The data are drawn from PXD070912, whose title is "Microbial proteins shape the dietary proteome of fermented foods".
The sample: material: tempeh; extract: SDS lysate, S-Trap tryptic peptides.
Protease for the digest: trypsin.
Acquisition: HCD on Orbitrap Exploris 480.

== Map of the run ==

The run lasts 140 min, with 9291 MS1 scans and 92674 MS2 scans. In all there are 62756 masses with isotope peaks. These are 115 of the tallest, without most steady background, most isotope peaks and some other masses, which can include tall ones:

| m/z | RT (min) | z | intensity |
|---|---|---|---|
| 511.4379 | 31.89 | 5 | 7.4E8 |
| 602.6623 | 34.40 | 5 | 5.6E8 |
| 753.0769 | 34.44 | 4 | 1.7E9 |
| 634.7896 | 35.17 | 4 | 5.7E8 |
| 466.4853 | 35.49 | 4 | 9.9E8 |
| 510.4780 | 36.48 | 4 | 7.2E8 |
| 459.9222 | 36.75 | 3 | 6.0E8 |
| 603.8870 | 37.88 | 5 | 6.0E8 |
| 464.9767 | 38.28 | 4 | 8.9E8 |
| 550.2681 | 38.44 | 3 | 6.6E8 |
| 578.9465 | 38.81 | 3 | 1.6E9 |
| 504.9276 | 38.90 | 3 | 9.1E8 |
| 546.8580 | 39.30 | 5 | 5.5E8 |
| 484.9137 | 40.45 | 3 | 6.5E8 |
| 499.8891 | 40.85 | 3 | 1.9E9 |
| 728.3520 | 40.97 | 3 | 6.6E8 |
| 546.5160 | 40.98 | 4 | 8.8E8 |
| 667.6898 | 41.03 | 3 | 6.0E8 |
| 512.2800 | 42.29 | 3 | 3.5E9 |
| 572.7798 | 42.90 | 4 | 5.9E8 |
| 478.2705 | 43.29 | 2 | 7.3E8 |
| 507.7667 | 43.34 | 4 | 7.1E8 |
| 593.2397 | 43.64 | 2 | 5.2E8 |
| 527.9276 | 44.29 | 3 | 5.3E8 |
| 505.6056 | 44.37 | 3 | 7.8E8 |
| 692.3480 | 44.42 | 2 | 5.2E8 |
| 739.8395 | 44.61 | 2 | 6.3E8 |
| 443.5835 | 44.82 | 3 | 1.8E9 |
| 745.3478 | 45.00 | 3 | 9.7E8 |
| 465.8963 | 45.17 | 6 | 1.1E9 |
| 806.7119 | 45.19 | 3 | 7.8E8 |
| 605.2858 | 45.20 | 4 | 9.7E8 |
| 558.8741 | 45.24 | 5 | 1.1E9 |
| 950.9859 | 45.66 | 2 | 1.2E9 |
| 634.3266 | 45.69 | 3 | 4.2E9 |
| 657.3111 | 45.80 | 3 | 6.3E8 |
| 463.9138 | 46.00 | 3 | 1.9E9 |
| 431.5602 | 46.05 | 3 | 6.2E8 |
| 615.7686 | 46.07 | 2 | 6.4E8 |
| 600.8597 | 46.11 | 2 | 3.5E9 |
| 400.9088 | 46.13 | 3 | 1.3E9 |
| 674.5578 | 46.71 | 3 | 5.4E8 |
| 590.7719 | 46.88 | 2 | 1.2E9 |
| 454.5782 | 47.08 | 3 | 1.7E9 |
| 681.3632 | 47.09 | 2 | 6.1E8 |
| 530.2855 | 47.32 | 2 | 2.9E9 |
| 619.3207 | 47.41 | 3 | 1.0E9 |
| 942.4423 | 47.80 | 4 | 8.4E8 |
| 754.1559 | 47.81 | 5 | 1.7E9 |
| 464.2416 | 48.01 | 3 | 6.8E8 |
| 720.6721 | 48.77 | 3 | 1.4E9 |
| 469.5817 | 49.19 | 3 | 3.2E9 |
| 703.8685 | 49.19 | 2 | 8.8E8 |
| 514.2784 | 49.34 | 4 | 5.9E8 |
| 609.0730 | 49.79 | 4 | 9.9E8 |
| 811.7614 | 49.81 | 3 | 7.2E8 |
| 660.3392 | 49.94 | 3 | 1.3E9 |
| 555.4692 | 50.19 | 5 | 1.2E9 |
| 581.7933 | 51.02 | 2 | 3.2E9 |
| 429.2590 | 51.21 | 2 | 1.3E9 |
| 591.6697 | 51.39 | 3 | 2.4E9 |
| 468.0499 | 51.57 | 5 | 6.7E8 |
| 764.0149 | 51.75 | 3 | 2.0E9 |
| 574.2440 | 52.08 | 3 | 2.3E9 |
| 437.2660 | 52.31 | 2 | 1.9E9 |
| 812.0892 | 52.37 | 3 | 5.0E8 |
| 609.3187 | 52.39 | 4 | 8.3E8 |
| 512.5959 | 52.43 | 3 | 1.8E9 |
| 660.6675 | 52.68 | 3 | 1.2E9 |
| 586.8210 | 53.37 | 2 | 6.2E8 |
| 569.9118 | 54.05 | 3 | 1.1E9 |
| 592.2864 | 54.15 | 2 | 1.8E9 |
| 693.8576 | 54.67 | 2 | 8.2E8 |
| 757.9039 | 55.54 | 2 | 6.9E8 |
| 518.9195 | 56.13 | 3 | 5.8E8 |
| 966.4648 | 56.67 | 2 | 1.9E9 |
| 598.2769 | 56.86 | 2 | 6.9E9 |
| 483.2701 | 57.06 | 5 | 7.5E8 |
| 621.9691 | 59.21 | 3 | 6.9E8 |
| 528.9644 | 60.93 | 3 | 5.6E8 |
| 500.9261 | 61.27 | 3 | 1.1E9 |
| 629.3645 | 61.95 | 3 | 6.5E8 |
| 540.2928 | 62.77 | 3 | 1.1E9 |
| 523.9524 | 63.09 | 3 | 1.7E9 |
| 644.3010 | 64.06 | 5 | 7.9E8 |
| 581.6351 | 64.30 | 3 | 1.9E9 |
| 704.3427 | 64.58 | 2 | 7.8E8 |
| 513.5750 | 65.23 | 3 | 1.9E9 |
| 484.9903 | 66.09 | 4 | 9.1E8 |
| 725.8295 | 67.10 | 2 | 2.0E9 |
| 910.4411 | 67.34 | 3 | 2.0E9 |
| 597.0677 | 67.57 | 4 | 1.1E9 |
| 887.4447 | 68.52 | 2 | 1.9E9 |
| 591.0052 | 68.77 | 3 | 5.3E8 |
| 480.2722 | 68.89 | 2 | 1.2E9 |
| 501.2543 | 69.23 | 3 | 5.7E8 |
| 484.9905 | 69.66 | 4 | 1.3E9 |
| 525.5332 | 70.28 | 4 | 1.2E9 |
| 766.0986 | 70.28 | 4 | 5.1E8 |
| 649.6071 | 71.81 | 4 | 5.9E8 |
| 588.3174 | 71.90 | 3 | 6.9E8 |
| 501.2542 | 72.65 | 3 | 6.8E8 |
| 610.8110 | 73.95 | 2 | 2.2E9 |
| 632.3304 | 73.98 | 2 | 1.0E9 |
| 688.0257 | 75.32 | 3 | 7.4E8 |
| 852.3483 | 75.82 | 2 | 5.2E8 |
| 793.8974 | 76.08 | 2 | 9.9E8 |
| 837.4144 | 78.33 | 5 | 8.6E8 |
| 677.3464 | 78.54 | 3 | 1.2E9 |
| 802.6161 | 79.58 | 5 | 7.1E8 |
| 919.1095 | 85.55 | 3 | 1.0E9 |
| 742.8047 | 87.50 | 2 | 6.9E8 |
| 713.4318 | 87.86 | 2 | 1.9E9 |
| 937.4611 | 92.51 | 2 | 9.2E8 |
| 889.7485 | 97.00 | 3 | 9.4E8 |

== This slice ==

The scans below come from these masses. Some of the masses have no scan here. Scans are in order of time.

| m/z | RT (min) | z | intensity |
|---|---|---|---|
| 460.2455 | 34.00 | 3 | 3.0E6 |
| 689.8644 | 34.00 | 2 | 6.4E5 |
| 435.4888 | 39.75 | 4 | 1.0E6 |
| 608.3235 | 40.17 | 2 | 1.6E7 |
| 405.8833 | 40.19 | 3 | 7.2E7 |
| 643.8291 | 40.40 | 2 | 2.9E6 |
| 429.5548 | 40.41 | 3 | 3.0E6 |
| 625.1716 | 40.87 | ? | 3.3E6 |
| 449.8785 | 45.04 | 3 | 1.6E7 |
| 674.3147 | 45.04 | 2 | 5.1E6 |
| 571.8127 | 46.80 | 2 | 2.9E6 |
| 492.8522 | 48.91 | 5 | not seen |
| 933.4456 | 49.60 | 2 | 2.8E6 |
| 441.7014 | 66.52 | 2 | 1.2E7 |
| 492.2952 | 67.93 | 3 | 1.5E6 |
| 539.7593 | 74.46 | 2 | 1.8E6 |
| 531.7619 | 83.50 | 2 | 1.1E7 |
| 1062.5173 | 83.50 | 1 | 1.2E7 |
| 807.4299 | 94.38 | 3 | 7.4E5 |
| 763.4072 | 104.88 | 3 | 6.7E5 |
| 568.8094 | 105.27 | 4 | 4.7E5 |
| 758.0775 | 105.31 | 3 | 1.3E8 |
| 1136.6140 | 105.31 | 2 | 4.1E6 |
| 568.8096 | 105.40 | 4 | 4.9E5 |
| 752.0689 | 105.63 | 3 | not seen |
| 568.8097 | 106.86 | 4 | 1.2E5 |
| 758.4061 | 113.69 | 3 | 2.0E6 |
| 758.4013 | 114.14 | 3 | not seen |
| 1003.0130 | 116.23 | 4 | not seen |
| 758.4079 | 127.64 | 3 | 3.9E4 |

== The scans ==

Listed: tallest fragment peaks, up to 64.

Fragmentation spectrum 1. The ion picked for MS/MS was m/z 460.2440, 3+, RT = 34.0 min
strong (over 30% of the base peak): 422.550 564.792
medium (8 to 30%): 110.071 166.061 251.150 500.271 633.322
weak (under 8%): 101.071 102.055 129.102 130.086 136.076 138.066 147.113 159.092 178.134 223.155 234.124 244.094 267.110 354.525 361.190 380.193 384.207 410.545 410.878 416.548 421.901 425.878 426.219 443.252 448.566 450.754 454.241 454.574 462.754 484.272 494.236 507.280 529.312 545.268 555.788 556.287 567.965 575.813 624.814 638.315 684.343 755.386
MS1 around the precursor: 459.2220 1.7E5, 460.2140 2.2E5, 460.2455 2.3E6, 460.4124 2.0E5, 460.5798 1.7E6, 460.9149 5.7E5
Top hit: LHENIARPSRAD
Reliability: 99%
Peak identities: imm(E) (102.055), imm(H) (110.071), a2 (223.155), int(EN) (244.094), b2 (251.150), int(HE) (267.110), b3 (380.193), y11^3+ (422.550), y8^2+ (443.252), precursor-H2O^3+ (454.241), precursor-NH3^3+ (454.574), b4 (494.236), y9^2+ (500.271), y5 (545.268), y10-H2O^2+ (555.788), y10-H2O^2+ isotope (556.287), y10^2+ (564.792), y11-NH3^2+ (624.814), y11^2+ (633.322), y6-NH3 (684.343), y7-NH3 (755.386)

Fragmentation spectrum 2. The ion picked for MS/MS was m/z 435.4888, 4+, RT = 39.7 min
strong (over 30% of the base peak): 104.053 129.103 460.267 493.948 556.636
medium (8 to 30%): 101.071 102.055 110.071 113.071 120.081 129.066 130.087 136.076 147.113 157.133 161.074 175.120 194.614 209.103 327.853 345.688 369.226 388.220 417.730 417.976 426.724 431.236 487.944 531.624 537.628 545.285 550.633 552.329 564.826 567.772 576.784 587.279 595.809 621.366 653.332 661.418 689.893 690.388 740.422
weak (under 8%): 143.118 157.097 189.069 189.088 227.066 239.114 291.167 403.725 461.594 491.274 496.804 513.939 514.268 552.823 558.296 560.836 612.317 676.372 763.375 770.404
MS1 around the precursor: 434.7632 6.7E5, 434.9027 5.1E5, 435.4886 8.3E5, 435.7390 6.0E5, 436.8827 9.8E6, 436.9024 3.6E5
Top hit: AGMTHIVREVEKPGSK
Reliability: 99%
Peak identities: a2 (101.071), imm(E) (102.055), imm(M) (104.053), imm(H) (110.071), b2 (129.066), y1-H2O (129.103), y1-NH3 (130.087), y1 (147.113), int(GM-CO) (161.074), int(GM) (189.069), y4^2+ (194.614), int(TH) (239.114), y3 (291.167), y4 (388.220), y15^4+ (417.730), precursor-NH3^4+ (431.236), y12^3+ (460.267), y13^3+ (493.948), y14^3+ (537.628), y15^3+ (556.636), y10^2+ (564.826), b11^2+ (612.317), y11^2+ (621.366), y12^2+ (689.893), y12^2+ isotope (690.388), y13^2+ (740.422)

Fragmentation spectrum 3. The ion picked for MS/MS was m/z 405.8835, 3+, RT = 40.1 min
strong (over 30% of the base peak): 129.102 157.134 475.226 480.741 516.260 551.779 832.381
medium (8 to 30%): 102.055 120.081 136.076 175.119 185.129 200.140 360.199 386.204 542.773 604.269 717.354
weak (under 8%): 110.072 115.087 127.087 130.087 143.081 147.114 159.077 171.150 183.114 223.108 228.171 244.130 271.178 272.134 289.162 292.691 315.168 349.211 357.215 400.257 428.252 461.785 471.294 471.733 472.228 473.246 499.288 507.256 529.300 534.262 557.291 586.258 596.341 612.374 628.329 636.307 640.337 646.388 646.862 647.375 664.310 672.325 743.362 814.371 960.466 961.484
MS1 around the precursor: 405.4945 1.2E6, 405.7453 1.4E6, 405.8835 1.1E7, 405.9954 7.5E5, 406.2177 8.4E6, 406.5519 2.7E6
Top hit: LAAKDLEDANR
Reliability: 99%
Peak identities: imm(E) (102.055), int(AA-CO) (115.087), int(AA) (143.081), a2 (157.134), y1 (175.119), b2 (185.129), int(AK) (200.140), a3 (228.171), int(KD) (244.130), int(AAK) (271.178), y2-NH3 (272.134), y2 (289.162), int(AKD) (315.168), int(KDL) (357.215), y3 (360.199), int(AAKD) (386.204), int(AKDL) (428.252), a5 (471.294), y8-H2O^2+ (471.733), y8-NH3^2+ (472.228), y4 (475.226), y8^2+ (480.741), b5 (499.288), y9-H2O^2+ (507.256), y9^2+ (516.260), y10-H2O^2+ (542.773), y10^2+ (551.779), y5-H2O (586.258), y5 (604.269), b6 (612.374), y6 (717.354), y7-H2O (814.371), y7 (832.381)

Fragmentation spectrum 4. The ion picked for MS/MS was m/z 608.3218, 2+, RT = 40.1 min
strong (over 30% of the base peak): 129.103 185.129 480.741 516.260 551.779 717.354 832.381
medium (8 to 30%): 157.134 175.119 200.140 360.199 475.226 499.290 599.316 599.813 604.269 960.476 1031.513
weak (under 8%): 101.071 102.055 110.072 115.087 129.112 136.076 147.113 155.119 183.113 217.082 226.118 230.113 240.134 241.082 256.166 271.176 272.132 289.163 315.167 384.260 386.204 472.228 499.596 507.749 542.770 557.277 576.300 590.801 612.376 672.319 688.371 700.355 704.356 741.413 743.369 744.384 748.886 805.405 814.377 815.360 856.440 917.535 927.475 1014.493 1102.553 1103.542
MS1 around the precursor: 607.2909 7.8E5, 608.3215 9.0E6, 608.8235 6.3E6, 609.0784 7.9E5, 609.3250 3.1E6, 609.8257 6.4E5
The same neutral mass as scan 3, at another charge and at about the same time. Shared peaks include that scan's y3, y4, y5, y6, y7, y8^2+, y9^2+ and y10^2+.
Top hit: LAAKDLEDANR
Reliability: 99%
Peak identities: imm(E) (102.055), imm(R) (129.112), a2 (157.134), y1 (175.119), b2 (185.129), int(AK) (200.140), b3 (256.166), int(AAK) (271.176), y2 (289.163), int(AKD) (315.167), y3 (360.199), b4 (384.260), int(AAKD) (386.204), y8-NH3^2+ (472.228), y4 (475.226), y8^2+ (480.741), b5 (499.290), y9-NH3^2+ (507.749), y9^2+ (516.260), y10-H2O^2+ (542.770), y10^2+ (551.779), precursor-H2O^2+ (599.316), precursor-NH3^2+ (599.813), y5 (604.269), b6 (612.376), y6 (717.354), b7 (741.413), y7-H2O (814.377), y7-NH3 (815.360), y7 (832.381), b8 (856.440), b9 (927.475), y8 (960.476), y9-NH3 (1014.493), y9 (1031.513), y10 (1102.553)

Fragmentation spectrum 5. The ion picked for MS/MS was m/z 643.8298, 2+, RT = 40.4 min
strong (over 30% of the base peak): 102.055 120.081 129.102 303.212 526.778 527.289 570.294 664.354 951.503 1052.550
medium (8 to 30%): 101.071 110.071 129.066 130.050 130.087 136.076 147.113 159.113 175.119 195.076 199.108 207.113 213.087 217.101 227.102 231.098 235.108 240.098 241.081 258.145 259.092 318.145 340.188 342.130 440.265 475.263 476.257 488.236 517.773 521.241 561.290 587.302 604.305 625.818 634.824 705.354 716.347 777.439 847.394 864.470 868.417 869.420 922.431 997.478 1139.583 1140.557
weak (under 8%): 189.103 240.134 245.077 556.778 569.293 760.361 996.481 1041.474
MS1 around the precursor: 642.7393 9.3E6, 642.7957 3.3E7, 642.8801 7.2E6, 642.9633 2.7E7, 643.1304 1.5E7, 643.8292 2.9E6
Top hit: FSTSSLHSHGVK
Reliability: 99%
Peak identities: imm(H) (110.071), imm(F) (120.081), y1-H2O (129.102), y1-NH3 (130.087), y1 (147.113), a2 (207.113), b2-H2O (217.101), b2 (235.108), b3-H2O (318.145), y4 (440.265), y9^2+ (476.257), y10-H2O^2+ (517.773), b10^2+ (521.241), y10^2+ (526.778), y5 (527.289), y11-H2O^2+ (561.290), y11^2+ (570.294), precursor-H2O^2+ (634.824), y6 (664.354), b7 (760.361), y7 (777.439), b8 (847.394), y8 (864.470), y9 (951.503), b10 (1041.474), y10 (1052.550), y11 (1139.583)

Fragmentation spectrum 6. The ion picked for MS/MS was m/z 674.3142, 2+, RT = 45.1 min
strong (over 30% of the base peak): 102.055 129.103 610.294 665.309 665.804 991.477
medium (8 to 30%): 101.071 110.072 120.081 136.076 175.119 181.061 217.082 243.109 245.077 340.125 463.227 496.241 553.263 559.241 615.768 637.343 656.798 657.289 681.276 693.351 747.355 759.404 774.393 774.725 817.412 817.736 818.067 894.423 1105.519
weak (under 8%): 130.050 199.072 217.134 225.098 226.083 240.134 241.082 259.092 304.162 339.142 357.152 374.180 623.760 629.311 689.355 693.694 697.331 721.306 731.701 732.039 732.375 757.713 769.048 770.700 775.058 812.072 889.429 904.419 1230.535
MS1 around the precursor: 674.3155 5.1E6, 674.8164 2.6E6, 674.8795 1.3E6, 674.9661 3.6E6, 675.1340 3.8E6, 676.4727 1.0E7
Top hit: QNNPFHFSSNR
Reliability: 99%
Peak identities: a1 (101.071), imm(H) (110.072), imm(F) (120.081), y1 (175.119), b2-H2O (225.098), b2-NH3 (226.083), b2 (243.109), b3-H2O (339.142), b3-NH3 (340.125), b3 (357.152), y6^2+ (374.180), y4 (463.227), y8^2+ (496.241), y9^2+ (553.263), y5 (610.294), precursor-H2O^2+ (665.309), precursor-NH3^2+ (665.804), b6-NH3 (721.306), y6 (747.355), y7 (894.423), y8 (991.477), y9 (1105.519)

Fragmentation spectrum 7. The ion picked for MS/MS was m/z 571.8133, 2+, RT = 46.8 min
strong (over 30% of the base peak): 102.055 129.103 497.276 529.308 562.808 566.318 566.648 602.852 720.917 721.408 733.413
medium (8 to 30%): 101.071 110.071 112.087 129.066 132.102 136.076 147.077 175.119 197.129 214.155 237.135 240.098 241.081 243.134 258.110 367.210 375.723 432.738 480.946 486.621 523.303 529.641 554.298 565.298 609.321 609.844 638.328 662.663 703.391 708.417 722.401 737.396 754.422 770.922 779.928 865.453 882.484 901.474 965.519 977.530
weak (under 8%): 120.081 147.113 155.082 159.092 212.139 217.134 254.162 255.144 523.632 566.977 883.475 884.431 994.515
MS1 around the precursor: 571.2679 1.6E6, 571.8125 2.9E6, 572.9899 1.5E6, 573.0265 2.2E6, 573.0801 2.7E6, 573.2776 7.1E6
Top hit: QIERQVQEL
Reliability: 98%
Peak identities: a1 (101.071), imm(E) (102.055), imm(R-NH3) (112.087), y1 (132.102), a2 (214.155), y2-H2O (243.134), b4-H2O^2+ (255.144), b7-H2O^2+ (432.738), precursor-H2O^2+ (562.808), b5-NH3 (638.328), b6-NH3 (737.396), b6 (754.422), b7-NH3 (865.453), b7 (882.484), y7-H2O (883.475), y7-NH3 (884.431), y7 (901.474), b8-NH3 (994.515)

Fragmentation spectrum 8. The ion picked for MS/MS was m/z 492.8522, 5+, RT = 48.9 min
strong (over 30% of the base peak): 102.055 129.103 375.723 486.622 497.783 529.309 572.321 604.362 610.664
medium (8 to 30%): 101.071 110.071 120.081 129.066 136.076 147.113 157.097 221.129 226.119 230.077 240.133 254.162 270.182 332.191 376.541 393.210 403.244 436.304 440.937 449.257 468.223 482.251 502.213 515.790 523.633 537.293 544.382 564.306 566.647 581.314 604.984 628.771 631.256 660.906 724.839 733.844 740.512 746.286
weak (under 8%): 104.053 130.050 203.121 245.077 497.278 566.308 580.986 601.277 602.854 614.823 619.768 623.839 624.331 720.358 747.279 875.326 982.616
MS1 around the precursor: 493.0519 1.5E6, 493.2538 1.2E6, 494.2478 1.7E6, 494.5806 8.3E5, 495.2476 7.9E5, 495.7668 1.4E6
Top hit: KEEDEDEQPRPIPFPRPQPR
Reliability: 99%
Peak identities: imm(Q) (101.071), imm(E) (102.055), imm(F) (120.081), int(QP) (226.119), b2-H2O (240.133), int(ED) (245.077), y2-H2O (254.162), y8^3+ (332.191), y6^2+ (375.723), y7^2+ (449.257), y12^3+ (486.622), y4 (497.278), y8^2+ (497.783), b4 (502.213), y13^3+ (529.309), y14^3+ (572.321), y10^2+ (602.854), y15^3+ (610.664), b10-H2O^2+ (619.768), b10^2+ (628.771), b5 (631.256), b12-H2O^2+ (724.839), b12^2+ (733.844), b6 (746.286), b7 (875.326)

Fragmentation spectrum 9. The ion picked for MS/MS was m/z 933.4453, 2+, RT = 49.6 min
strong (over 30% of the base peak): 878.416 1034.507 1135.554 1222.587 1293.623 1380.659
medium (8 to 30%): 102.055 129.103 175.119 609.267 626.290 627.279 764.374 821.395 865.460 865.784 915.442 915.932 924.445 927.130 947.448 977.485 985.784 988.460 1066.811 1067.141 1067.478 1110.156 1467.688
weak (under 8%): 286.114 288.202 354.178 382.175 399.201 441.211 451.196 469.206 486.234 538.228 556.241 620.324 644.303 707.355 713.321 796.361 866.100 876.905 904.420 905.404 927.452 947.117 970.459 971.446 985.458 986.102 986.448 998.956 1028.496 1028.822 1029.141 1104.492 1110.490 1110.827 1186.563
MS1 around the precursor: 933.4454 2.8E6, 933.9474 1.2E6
Top hit: LGGGNSSASTGVGGGSSNMLR
Reliability: 99%
Peak identities: y1 (175.119), int(GGGN) (286.114), y2 (288.202), b5-NH3 (382.175), b5 (399.201), b6-NH3 (469.206), b6 (486.234), b7-NH3 (556.241), y5 (620.324), b8-H2O (626.290), b8-NH3 (627.279), b8 (644.303), y6 (707.355), b9-H2O (713.321), y7 (764.374), y8 (821.395), y20^2+ (876.905), y9 (878.416), precursor-H2O^2+ (924.445), b12-H2O (970.459), b12-NH3 (971.446), y10 (977.485), y11 (1034.507), y12 (1135.554), y13 (1222.587), y14 (1293.623), y15 (1380.659), y16 (1467.688)

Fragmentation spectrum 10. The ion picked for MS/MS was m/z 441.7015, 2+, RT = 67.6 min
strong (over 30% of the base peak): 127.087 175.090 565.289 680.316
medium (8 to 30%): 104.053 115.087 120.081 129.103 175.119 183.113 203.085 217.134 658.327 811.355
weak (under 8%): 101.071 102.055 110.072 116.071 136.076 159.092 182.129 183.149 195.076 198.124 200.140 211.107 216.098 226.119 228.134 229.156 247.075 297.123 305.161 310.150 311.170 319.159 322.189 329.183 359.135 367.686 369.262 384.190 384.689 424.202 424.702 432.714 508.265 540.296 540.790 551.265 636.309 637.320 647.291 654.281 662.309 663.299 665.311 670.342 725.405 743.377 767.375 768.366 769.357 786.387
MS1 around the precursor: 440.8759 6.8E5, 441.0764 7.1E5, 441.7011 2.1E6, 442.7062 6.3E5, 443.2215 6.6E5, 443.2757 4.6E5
Top hit: AMDGWFR
Reliability: 99%
Peak identities: imm(M) (104.053), imm(F) (120.081), imm(W) (159.092), a2 (175.090), y1 (175.119), b2 (203.085), int(MD) (247.075), y2-NH3 (305.161), y2 (322.189), int(DGW) (359.135), y3 (508.265), y4 (565.289), y5-H2O (662.309), y5 (680.316), y6 (811.355)

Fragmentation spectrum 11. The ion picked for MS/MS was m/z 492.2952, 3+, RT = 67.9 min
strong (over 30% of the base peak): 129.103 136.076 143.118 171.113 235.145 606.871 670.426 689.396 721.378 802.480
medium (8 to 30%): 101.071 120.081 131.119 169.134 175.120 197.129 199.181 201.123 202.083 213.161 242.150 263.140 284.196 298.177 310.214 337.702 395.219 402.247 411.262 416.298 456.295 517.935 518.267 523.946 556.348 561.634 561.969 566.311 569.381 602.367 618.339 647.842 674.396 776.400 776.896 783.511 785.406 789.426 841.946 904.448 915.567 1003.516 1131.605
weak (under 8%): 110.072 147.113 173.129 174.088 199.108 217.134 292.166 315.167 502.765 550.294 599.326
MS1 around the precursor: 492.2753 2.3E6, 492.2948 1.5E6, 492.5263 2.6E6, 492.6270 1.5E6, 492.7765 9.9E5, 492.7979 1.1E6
Top hit: YVTPVLLSADIRK
Reliability: 99%
Peak identities: y1-H2O (129.103), imm(Y) (136.076), y1 (147.113), a2 (235.145), b2 (263.140), int(VTP) (298.177), int(PVL) (310.214), int(TPVL) (411.262), y3 (416.298), y10^2+ (556.348), y5 (602.367), y11^2+ (606.871), y6 (689.396), y7 (802.480), y8 (915.567)
Probable second peptide in the scan: LGILQFYKVDDSGKVQR, charge 4, m/z 492.28; its peaks: b2 (171.113), y1 (175.120), b3 (284.196), y3 (402.247), y6 (674.396), y7 (789.426), y8 (904.448), y9 (1003.516)

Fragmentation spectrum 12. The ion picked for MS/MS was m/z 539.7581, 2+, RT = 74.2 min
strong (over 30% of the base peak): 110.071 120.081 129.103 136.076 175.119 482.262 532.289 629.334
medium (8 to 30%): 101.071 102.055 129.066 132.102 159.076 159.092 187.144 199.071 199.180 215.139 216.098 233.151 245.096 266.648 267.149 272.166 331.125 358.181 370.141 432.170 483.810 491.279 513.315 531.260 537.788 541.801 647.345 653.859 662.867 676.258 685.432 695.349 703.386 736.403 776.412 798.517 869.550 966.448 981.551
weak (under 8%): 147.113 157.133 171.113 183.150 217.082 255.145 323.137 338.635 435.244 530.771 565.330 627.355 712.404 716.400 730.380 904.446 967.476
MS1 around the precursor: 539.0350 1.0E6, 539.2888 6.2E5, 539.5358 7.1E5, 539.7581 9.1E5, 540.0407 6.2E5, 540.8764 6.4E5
Top hit: TNDTPM[+15.9949]IGTL
Reliability: 95%
Peak identities: y1 (132.102), b2-NH3 (199.071), y2-H2O (215.139), b2 (216.098), y2 (233.151), b3 (331.125), int(PM[+15.9949]I) (358.181), b4 (432.170), y6-H2O (629.334), y6 (647.345), b6 (676.258), y7-H2O (730.380)

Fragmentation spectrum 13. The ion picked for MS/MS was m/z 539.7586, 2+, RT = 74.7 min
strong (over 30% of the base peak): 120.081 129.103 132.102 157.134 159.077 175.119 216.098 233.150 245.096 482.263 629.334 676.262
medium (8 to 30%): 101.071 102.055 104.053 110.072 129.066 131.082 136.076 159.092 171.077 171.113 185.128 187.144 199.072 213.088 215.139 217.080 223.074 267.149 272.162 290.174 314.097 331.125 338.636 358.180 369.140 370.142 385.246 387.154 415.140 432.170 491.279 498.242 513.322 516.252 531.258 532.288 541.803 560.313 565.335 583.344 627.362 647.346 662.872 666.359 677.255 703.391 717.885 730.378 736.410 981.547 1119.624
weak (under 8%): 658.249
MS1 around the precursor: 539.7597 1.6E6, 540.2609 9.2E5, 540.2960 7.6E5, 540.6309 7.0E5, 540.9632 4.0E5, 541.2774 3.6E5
Same precursor as scan 12 and at about the same time. Shared peaks include scan 12's b2, b3, b4, b6, y1, y2 and y6.
Top hit: TNDTPM[+15.9949]IGTL
Reliability: 95%
Peak identities: imm(M) (104.053), y1 (132.102), b2-NH3 (199.072), y2-H2O (215.139), b2 (216.098), y2 (233.150), y3-H2O (272.162), y3 (290.174), b3-NH3 (314.097), b3 (331.125), int(PM[+15.9949]I) (358.180), y4-H2O (385.246), b4 (432.170), int(PM[+15.9949]IGT) (516.252), y6-CH4SO (583.344), y6-H2O (629.334), y6 (647.346), b6-H2O (658.249), b6 (676.262), y7-H2O (730.378)

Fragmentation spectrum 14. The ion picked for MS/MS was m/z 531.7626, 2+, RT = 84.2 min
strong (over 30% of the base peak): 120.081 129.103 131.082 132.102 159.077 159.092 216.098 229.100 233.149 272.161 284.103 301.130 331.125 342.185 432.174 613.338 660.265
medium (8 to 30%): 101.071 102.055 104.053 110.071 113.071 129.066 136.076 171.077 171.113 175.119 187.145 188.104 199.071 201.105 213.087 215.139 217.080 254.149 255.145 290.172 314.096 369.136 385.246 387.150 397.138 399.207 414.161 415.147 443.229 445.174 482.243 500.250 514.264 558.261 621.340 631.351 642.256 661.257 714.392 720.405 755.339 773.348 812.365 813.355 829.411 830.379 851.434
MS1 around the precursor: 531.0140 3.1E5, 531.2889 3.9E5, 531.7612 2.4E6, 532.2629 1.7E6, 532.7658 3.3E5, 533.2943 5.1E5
Against scan 12, the neutral mass is about 15.99 Da lighter. Recurring here: scan 12's b2, b3, b4, y1 and y2. Shifted by that mass: that scan's b6 to 660.265, y6 to 631.351.
Top hit: TNDTPMIGTL
Reliability: 99%
Peak identities: imm(M) (104.053), int(GT-CO) (131.082), y1 (132.102), int(GT) (159.077), int(IG) (171.113), a2 (188.104), b2-NH3 (199.071), int(PM-CO) (201.105), y2-H2O (215.139), b2 (216.098), int(PM) (229.100), y2 (233.149), y3-H2O (272.161), y3 (290.172), b3-NH3 (314.096), b3 (331.125), int(PMI) (342.185), y4-H2O (385.246), int(PMIG) (399.207), b4-H2O (414.161), b4-NH3 (415.147), b4 (432.174), int(DTPM) (445.174), y6-H2O (613.338), y6 (631.351), b6-H2O (642.256), b6 (660.265), y7-H2O (714.392), b7-H2O (755.339), b7 (773.348), b8-H2O (812.365), b8-NH3 (813.355), y8-H2O (829.411), b8 (830.379)

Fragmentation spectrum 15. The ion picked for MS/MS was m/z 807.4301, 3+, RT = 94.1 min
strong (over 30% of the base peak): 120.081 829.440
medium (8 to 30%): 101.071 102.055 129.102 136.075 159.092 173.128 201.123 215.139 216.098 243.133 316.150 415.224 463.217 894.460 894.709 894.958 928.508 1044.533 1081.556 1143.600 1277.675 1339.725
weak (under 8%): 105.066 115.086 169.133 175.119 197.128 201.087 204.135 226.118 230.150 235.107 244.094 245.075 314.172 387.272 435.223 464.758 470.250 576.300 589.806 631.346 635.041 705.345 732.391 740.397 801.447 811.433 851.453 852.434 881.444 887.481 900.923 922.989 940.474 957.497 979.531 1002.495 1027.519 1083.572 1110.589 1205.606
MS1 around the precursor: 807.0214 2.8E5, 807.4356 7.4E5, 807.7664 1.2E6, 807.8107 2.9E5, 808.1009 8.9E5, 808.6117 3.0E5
Top hit: unassigned

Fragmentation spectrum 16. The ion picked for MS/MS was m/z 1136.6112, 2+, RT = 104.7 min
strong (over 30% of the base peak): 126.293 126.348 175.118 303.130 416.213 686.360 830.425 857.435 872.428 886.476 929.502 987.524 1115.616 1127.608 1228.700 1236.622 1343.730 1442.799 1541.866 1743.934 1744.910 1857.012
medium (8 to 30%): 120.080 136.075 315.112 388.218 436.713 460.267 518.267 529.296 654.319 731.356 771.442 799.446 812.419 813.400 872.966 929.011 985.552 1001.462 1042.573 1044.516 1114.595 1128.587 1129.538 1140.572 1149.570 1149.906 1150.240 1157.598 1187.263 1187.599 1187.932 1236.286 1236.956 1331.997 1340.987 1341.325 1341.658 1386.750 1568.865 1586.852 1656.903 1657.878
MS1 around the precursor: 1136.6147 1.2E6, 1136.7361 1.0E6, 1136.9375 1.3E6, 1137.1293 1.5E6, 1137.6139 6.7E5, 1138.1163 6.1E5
Top hit: TSNILSDVVDLKTSLPEWVR
Reliability: 99%
Peak identities: y1 (175.118), b3 (303.130), a4 (388.218), b4 (416.213), y3 (460.267), b5 (529.296), y5 (686.360), b7 (731.356), y13^2+ (771.442), y6 (799.446), b8-H2O (812.419), b8-NH3 (813.400), b8 (830.425), y7 (886.476), y16^2+ (929.011), b9 (929.502), y17^2+ (985.552), y8 (987.524), y18^2+ (1042.573), b10 (1044.516), y9 (1115.616), precursor-H2O^2+ (1127.608), b11-NH3 (1140.572), b11 (1157.598), y10 (1228.700), y11 (1343.730), b13 (1386.750), y12 (1442.799), y13 (1541.866), b15-H2O (1568.865), b15 (1586.852), y14 (1656.903), y15 (1743.934), y16 (1857.012)

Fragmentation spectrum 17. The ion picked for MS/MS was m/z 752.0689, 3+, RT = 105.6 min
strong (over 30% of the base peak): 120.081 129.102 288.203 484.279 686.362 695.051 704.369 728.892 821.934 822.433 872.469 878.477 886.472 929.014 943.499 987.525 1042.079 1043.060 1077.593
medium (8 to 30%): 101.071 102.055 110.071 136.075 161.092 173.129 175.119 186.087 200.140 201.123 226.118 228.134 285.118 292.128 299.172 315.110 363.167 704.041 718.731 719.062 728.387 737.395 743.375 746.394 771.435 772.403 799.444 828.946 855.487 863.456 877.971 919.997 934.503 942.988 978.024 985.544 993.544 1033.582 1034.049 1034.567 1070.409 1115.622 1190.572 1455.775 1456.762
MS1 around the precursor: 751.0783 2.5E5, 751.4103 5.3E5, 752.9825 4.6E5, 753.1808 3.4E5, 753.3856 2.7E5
Top hit: unknown

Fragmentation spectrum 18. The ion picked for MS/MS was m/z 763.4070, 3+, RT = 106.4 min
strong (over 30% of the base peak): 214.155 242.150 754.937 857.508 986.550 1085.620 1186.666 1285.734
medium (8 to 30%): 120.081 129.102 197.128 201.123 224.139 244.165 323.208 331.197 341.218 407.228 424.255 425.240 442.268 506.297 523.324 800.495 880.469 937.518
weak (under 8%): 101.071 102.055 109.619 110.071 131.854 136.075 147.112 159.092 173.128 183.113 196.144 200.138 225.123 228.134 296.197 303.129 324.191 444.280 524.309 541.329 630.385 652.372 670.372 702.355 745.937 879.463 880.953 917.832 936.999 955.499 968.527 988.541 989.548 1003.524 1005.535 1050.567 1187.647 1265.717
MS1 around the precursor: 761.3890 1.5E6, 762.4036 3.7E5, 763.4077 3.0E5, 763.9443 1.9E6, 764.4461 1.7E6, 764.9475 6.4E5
Top hit: TSNILSDVVDLKTSLPEW[+15.9949]VR
Reliability: 20%
Close rivals: TSNILSDVVDLKTSLP[+15.9949]EWVR - 10%; other - 70%
Positional isomers that this scan does not fully resolve.
Peak identities for the leading candidate: imm(E) (102.055), imm(W) (159.092), b3 (303.129), y5 (702.355), y15^2+ (880.469), y16^2+ (936.999), y8 (1003.524), y18^2+ (1050.567)

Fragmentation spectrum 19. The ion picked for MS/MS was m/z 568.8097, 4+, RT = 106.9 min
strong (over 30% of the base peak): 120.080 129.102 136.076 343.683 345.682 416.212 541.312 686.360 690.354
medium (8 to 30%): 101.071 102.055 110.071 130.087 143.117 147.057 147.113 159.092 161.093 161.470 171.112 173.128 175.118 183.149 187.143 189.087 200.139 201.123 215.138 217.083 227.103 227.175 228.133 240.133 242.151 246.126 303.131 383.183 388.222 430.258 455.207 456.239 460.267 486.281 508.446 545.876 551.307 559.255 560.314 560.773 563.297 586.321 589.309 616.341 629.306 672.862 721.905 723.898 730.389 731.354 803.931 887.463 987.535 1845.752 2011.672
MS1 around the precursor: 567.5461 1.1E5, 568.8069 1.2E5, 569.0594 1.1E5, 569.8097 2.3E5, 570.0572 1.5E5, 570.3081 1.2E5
Same neutral mass as scan 16, in a different charge state, but 2 min later. Recurring here: scan 16's b3, b4, b7, y1, y3, y5 and y8.
Top hit: TSNILSDVVDLKTSLPEWVR
Reliability: 99%
Peak identities: imm(E) (102.055), imm(W) (159.092), a2 (161.093), y1 (175.118), b2 (189.087), b3 (303.131), y5^2+ (343.683), a4 (388.222), b4 (416.212), y3 (460.267), y4 (589.309), b6 (616.341), y5 (686.360), y12^2+ (721.905), b7 (731.354), y8 (987.535)

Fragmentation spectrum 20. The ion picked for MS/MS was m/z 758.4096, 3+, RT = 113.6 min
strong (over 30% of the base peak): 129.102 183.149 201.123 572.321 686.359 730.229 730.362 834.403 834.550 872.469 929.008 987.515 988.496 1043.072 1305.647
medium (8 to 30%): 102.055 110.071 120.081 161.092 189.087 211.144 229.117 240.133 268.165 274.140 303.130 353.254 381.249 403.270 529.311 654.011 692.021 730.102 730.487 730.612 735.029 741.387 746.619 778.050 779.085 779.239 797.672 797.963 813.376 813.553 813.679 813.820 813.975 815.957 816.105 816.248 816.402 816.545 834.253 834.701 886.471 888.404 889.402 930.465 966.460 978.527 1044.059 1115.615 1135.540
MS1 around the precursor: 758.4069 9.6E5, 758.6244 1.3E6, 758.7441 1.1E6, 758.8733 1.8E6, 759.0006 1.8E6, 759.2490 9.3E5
Top hit: TSNILSDVVDLKTSLPEWVR at M+1
Reliability: 70%
Close rivals: TSN[+0.9840]ILSDVVDLKTSLPEWVR - 15%; other - 15%
Deamidation and a 13C precursor both add about 1 Da.
Peak identities for the leading candidate: imm(E) (102.055), a2 (161.092), b2 (189.087), b3 (303.130), y5 (686.359), y15^2+ (872.469), y7 (886.471), y16^2+ (929.008), y8 (987.515), y9 (1115.615)

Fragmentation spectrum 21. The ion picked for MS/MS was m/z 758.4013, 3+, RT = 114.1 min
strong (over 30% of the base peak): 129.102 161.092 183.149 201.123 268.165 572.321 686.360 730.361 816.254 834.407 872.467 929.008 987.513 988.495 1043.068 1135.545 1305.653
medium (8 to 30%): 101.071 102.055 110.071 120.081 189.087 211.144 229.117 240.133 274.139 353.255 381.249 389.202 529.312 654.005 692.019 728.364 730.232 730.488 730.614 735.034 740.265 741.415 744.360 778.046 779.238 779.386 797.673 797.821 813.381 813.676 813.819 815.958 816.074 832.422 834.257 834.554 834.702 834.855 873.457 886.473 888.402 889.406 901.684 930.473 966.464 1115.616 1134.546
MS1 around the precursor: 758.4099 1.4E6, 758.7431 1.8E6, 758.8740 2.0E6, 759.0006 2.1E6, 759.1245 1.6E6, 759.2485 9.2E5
Against scan 19, this peptide measures about 0.97 Da heavier. The peaks in common include scan 19's b2, y5 and y8.
Top hit: TSN[+0.9840]ILSDVVDLKTSLPEWVR
Reliability: 85%
Close rivals: other - 15%
Peak identities: imm(E) (102.055), a2 (161.092), b2 (189.087), y5 (686.360), y15^2+ (872.467), y7 (886.473), y16^2+ (929.008), b9 (930.473), y8 (987.513), y18^2+ (1043.068), y9 (1115.616)

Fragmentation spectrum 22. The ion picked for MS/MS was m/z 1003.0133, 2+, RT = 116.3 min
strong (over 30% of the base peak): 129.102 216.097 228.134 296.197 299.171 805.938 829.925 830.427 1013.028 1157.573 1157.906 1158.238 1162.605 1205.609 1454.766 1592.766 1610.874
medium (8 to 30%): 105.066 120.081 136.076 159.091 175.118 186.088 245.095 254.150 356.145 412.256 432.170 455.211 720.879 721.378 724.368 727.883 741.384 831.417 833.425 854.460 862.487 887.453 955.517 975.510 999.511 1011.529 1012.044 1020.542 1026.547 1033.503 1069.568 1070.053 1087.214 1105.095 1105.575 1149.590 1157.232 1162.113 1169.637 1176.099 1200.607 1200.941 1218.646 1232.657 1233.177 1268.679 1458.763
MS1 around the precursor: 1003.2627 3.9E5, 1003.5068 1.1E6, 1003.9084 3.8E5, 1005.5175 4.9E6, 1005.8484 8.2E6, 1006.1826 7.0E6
Top hit: no confident match

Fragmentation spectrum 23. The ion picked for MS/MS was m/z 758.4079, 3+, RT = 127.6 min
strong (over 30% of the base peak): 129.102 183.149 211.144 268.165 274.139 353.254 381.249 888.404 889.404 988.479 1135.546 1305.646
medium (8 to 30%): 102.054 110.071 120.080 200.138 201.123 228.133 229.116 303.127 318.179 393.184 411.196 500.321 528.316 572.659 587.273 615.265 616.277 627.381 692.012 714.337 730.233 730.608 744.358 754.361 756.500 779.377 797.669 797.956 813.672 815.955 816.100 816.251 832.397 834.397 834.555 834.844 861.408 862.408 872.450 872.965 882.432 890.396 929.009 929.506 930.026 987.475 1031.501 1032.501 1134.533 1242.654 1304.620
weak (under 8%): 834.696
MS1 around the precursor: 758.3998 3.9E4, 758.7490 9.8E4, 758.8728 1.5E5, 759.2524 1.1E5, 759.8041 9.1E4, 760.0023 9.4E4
Top hit: no reliable match

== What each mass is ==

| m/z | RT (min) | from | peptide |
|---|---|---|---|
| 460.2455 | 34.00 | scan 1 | LHENIARPSRAD |
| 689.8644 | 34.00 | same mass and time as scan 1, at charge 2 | LHENIARPSRAD |
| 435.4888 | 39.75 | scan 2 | AGMTHIVREVEKPGSK |
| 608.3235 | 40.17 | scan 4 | LAAKDLEDANR |
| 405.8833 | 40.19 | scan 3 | LAAKDLEDANR |
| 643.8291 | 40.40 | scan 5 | FSTSSLHSHGVK |
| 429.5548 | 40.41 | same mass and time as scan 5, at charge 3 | FSTSSLHSHGVK |
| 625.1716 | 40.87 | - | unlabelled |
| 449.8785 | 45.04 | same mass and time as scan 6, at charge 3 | QNNPFHFSSNR |
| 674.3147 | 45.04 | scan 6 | QNNPFHFSSNR |
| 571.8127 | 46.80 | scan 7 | QIERQVQEL |
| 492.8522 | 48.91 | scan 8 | KEEDEDEQPRPIPFPRPQPR |
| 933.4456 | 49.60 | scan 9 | LGGGNSSASTGVGGGSSNMLR |
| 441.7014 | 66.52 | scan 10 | AMDGWFR |
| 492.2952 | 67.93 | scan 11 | YVTPVLLSADIRK |
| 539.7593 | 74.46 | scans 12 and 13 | TNDTPM[+15.9949]IGTL |
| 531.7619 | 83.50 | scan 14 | TNDTPMIGTL |
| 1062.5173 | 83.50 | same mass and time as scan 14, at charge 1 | TNDTPMIGTL |
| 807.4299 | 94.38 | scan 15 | unlabelled |
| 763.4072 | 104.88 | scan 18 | TSNILSDVVDLKTSLPEW[+15.9949]VR (only a guess) |
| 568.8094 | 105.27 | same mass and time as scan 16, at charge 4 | TSNILSDVVDLKTSLPEWVR |
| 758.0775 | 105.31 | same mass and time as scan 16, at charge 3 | TSNILSDVVDLKTSLPEWVR |
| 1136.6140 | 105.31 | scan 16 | TSNILSDVVDLKTSLPEWVR |
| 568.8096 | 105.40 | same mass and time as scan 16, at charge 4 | TSNILSDVVDLKTSLPEWVR |
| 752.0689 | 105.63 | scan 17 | unlabelled |
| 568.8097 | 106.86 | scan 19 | TSNILSDVVDLKTSLPEWVR |
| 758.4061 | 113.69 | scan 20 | TSNILSDVVDLKTSLPEWVR at M+1 (uncertain) |
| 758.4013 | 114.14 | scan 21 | TSN[+0.9840]ILSDVVDLKTSLPEWVR |
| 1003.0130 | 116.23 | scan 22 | unlabelled |
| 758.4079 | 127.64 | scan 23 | unlabelled |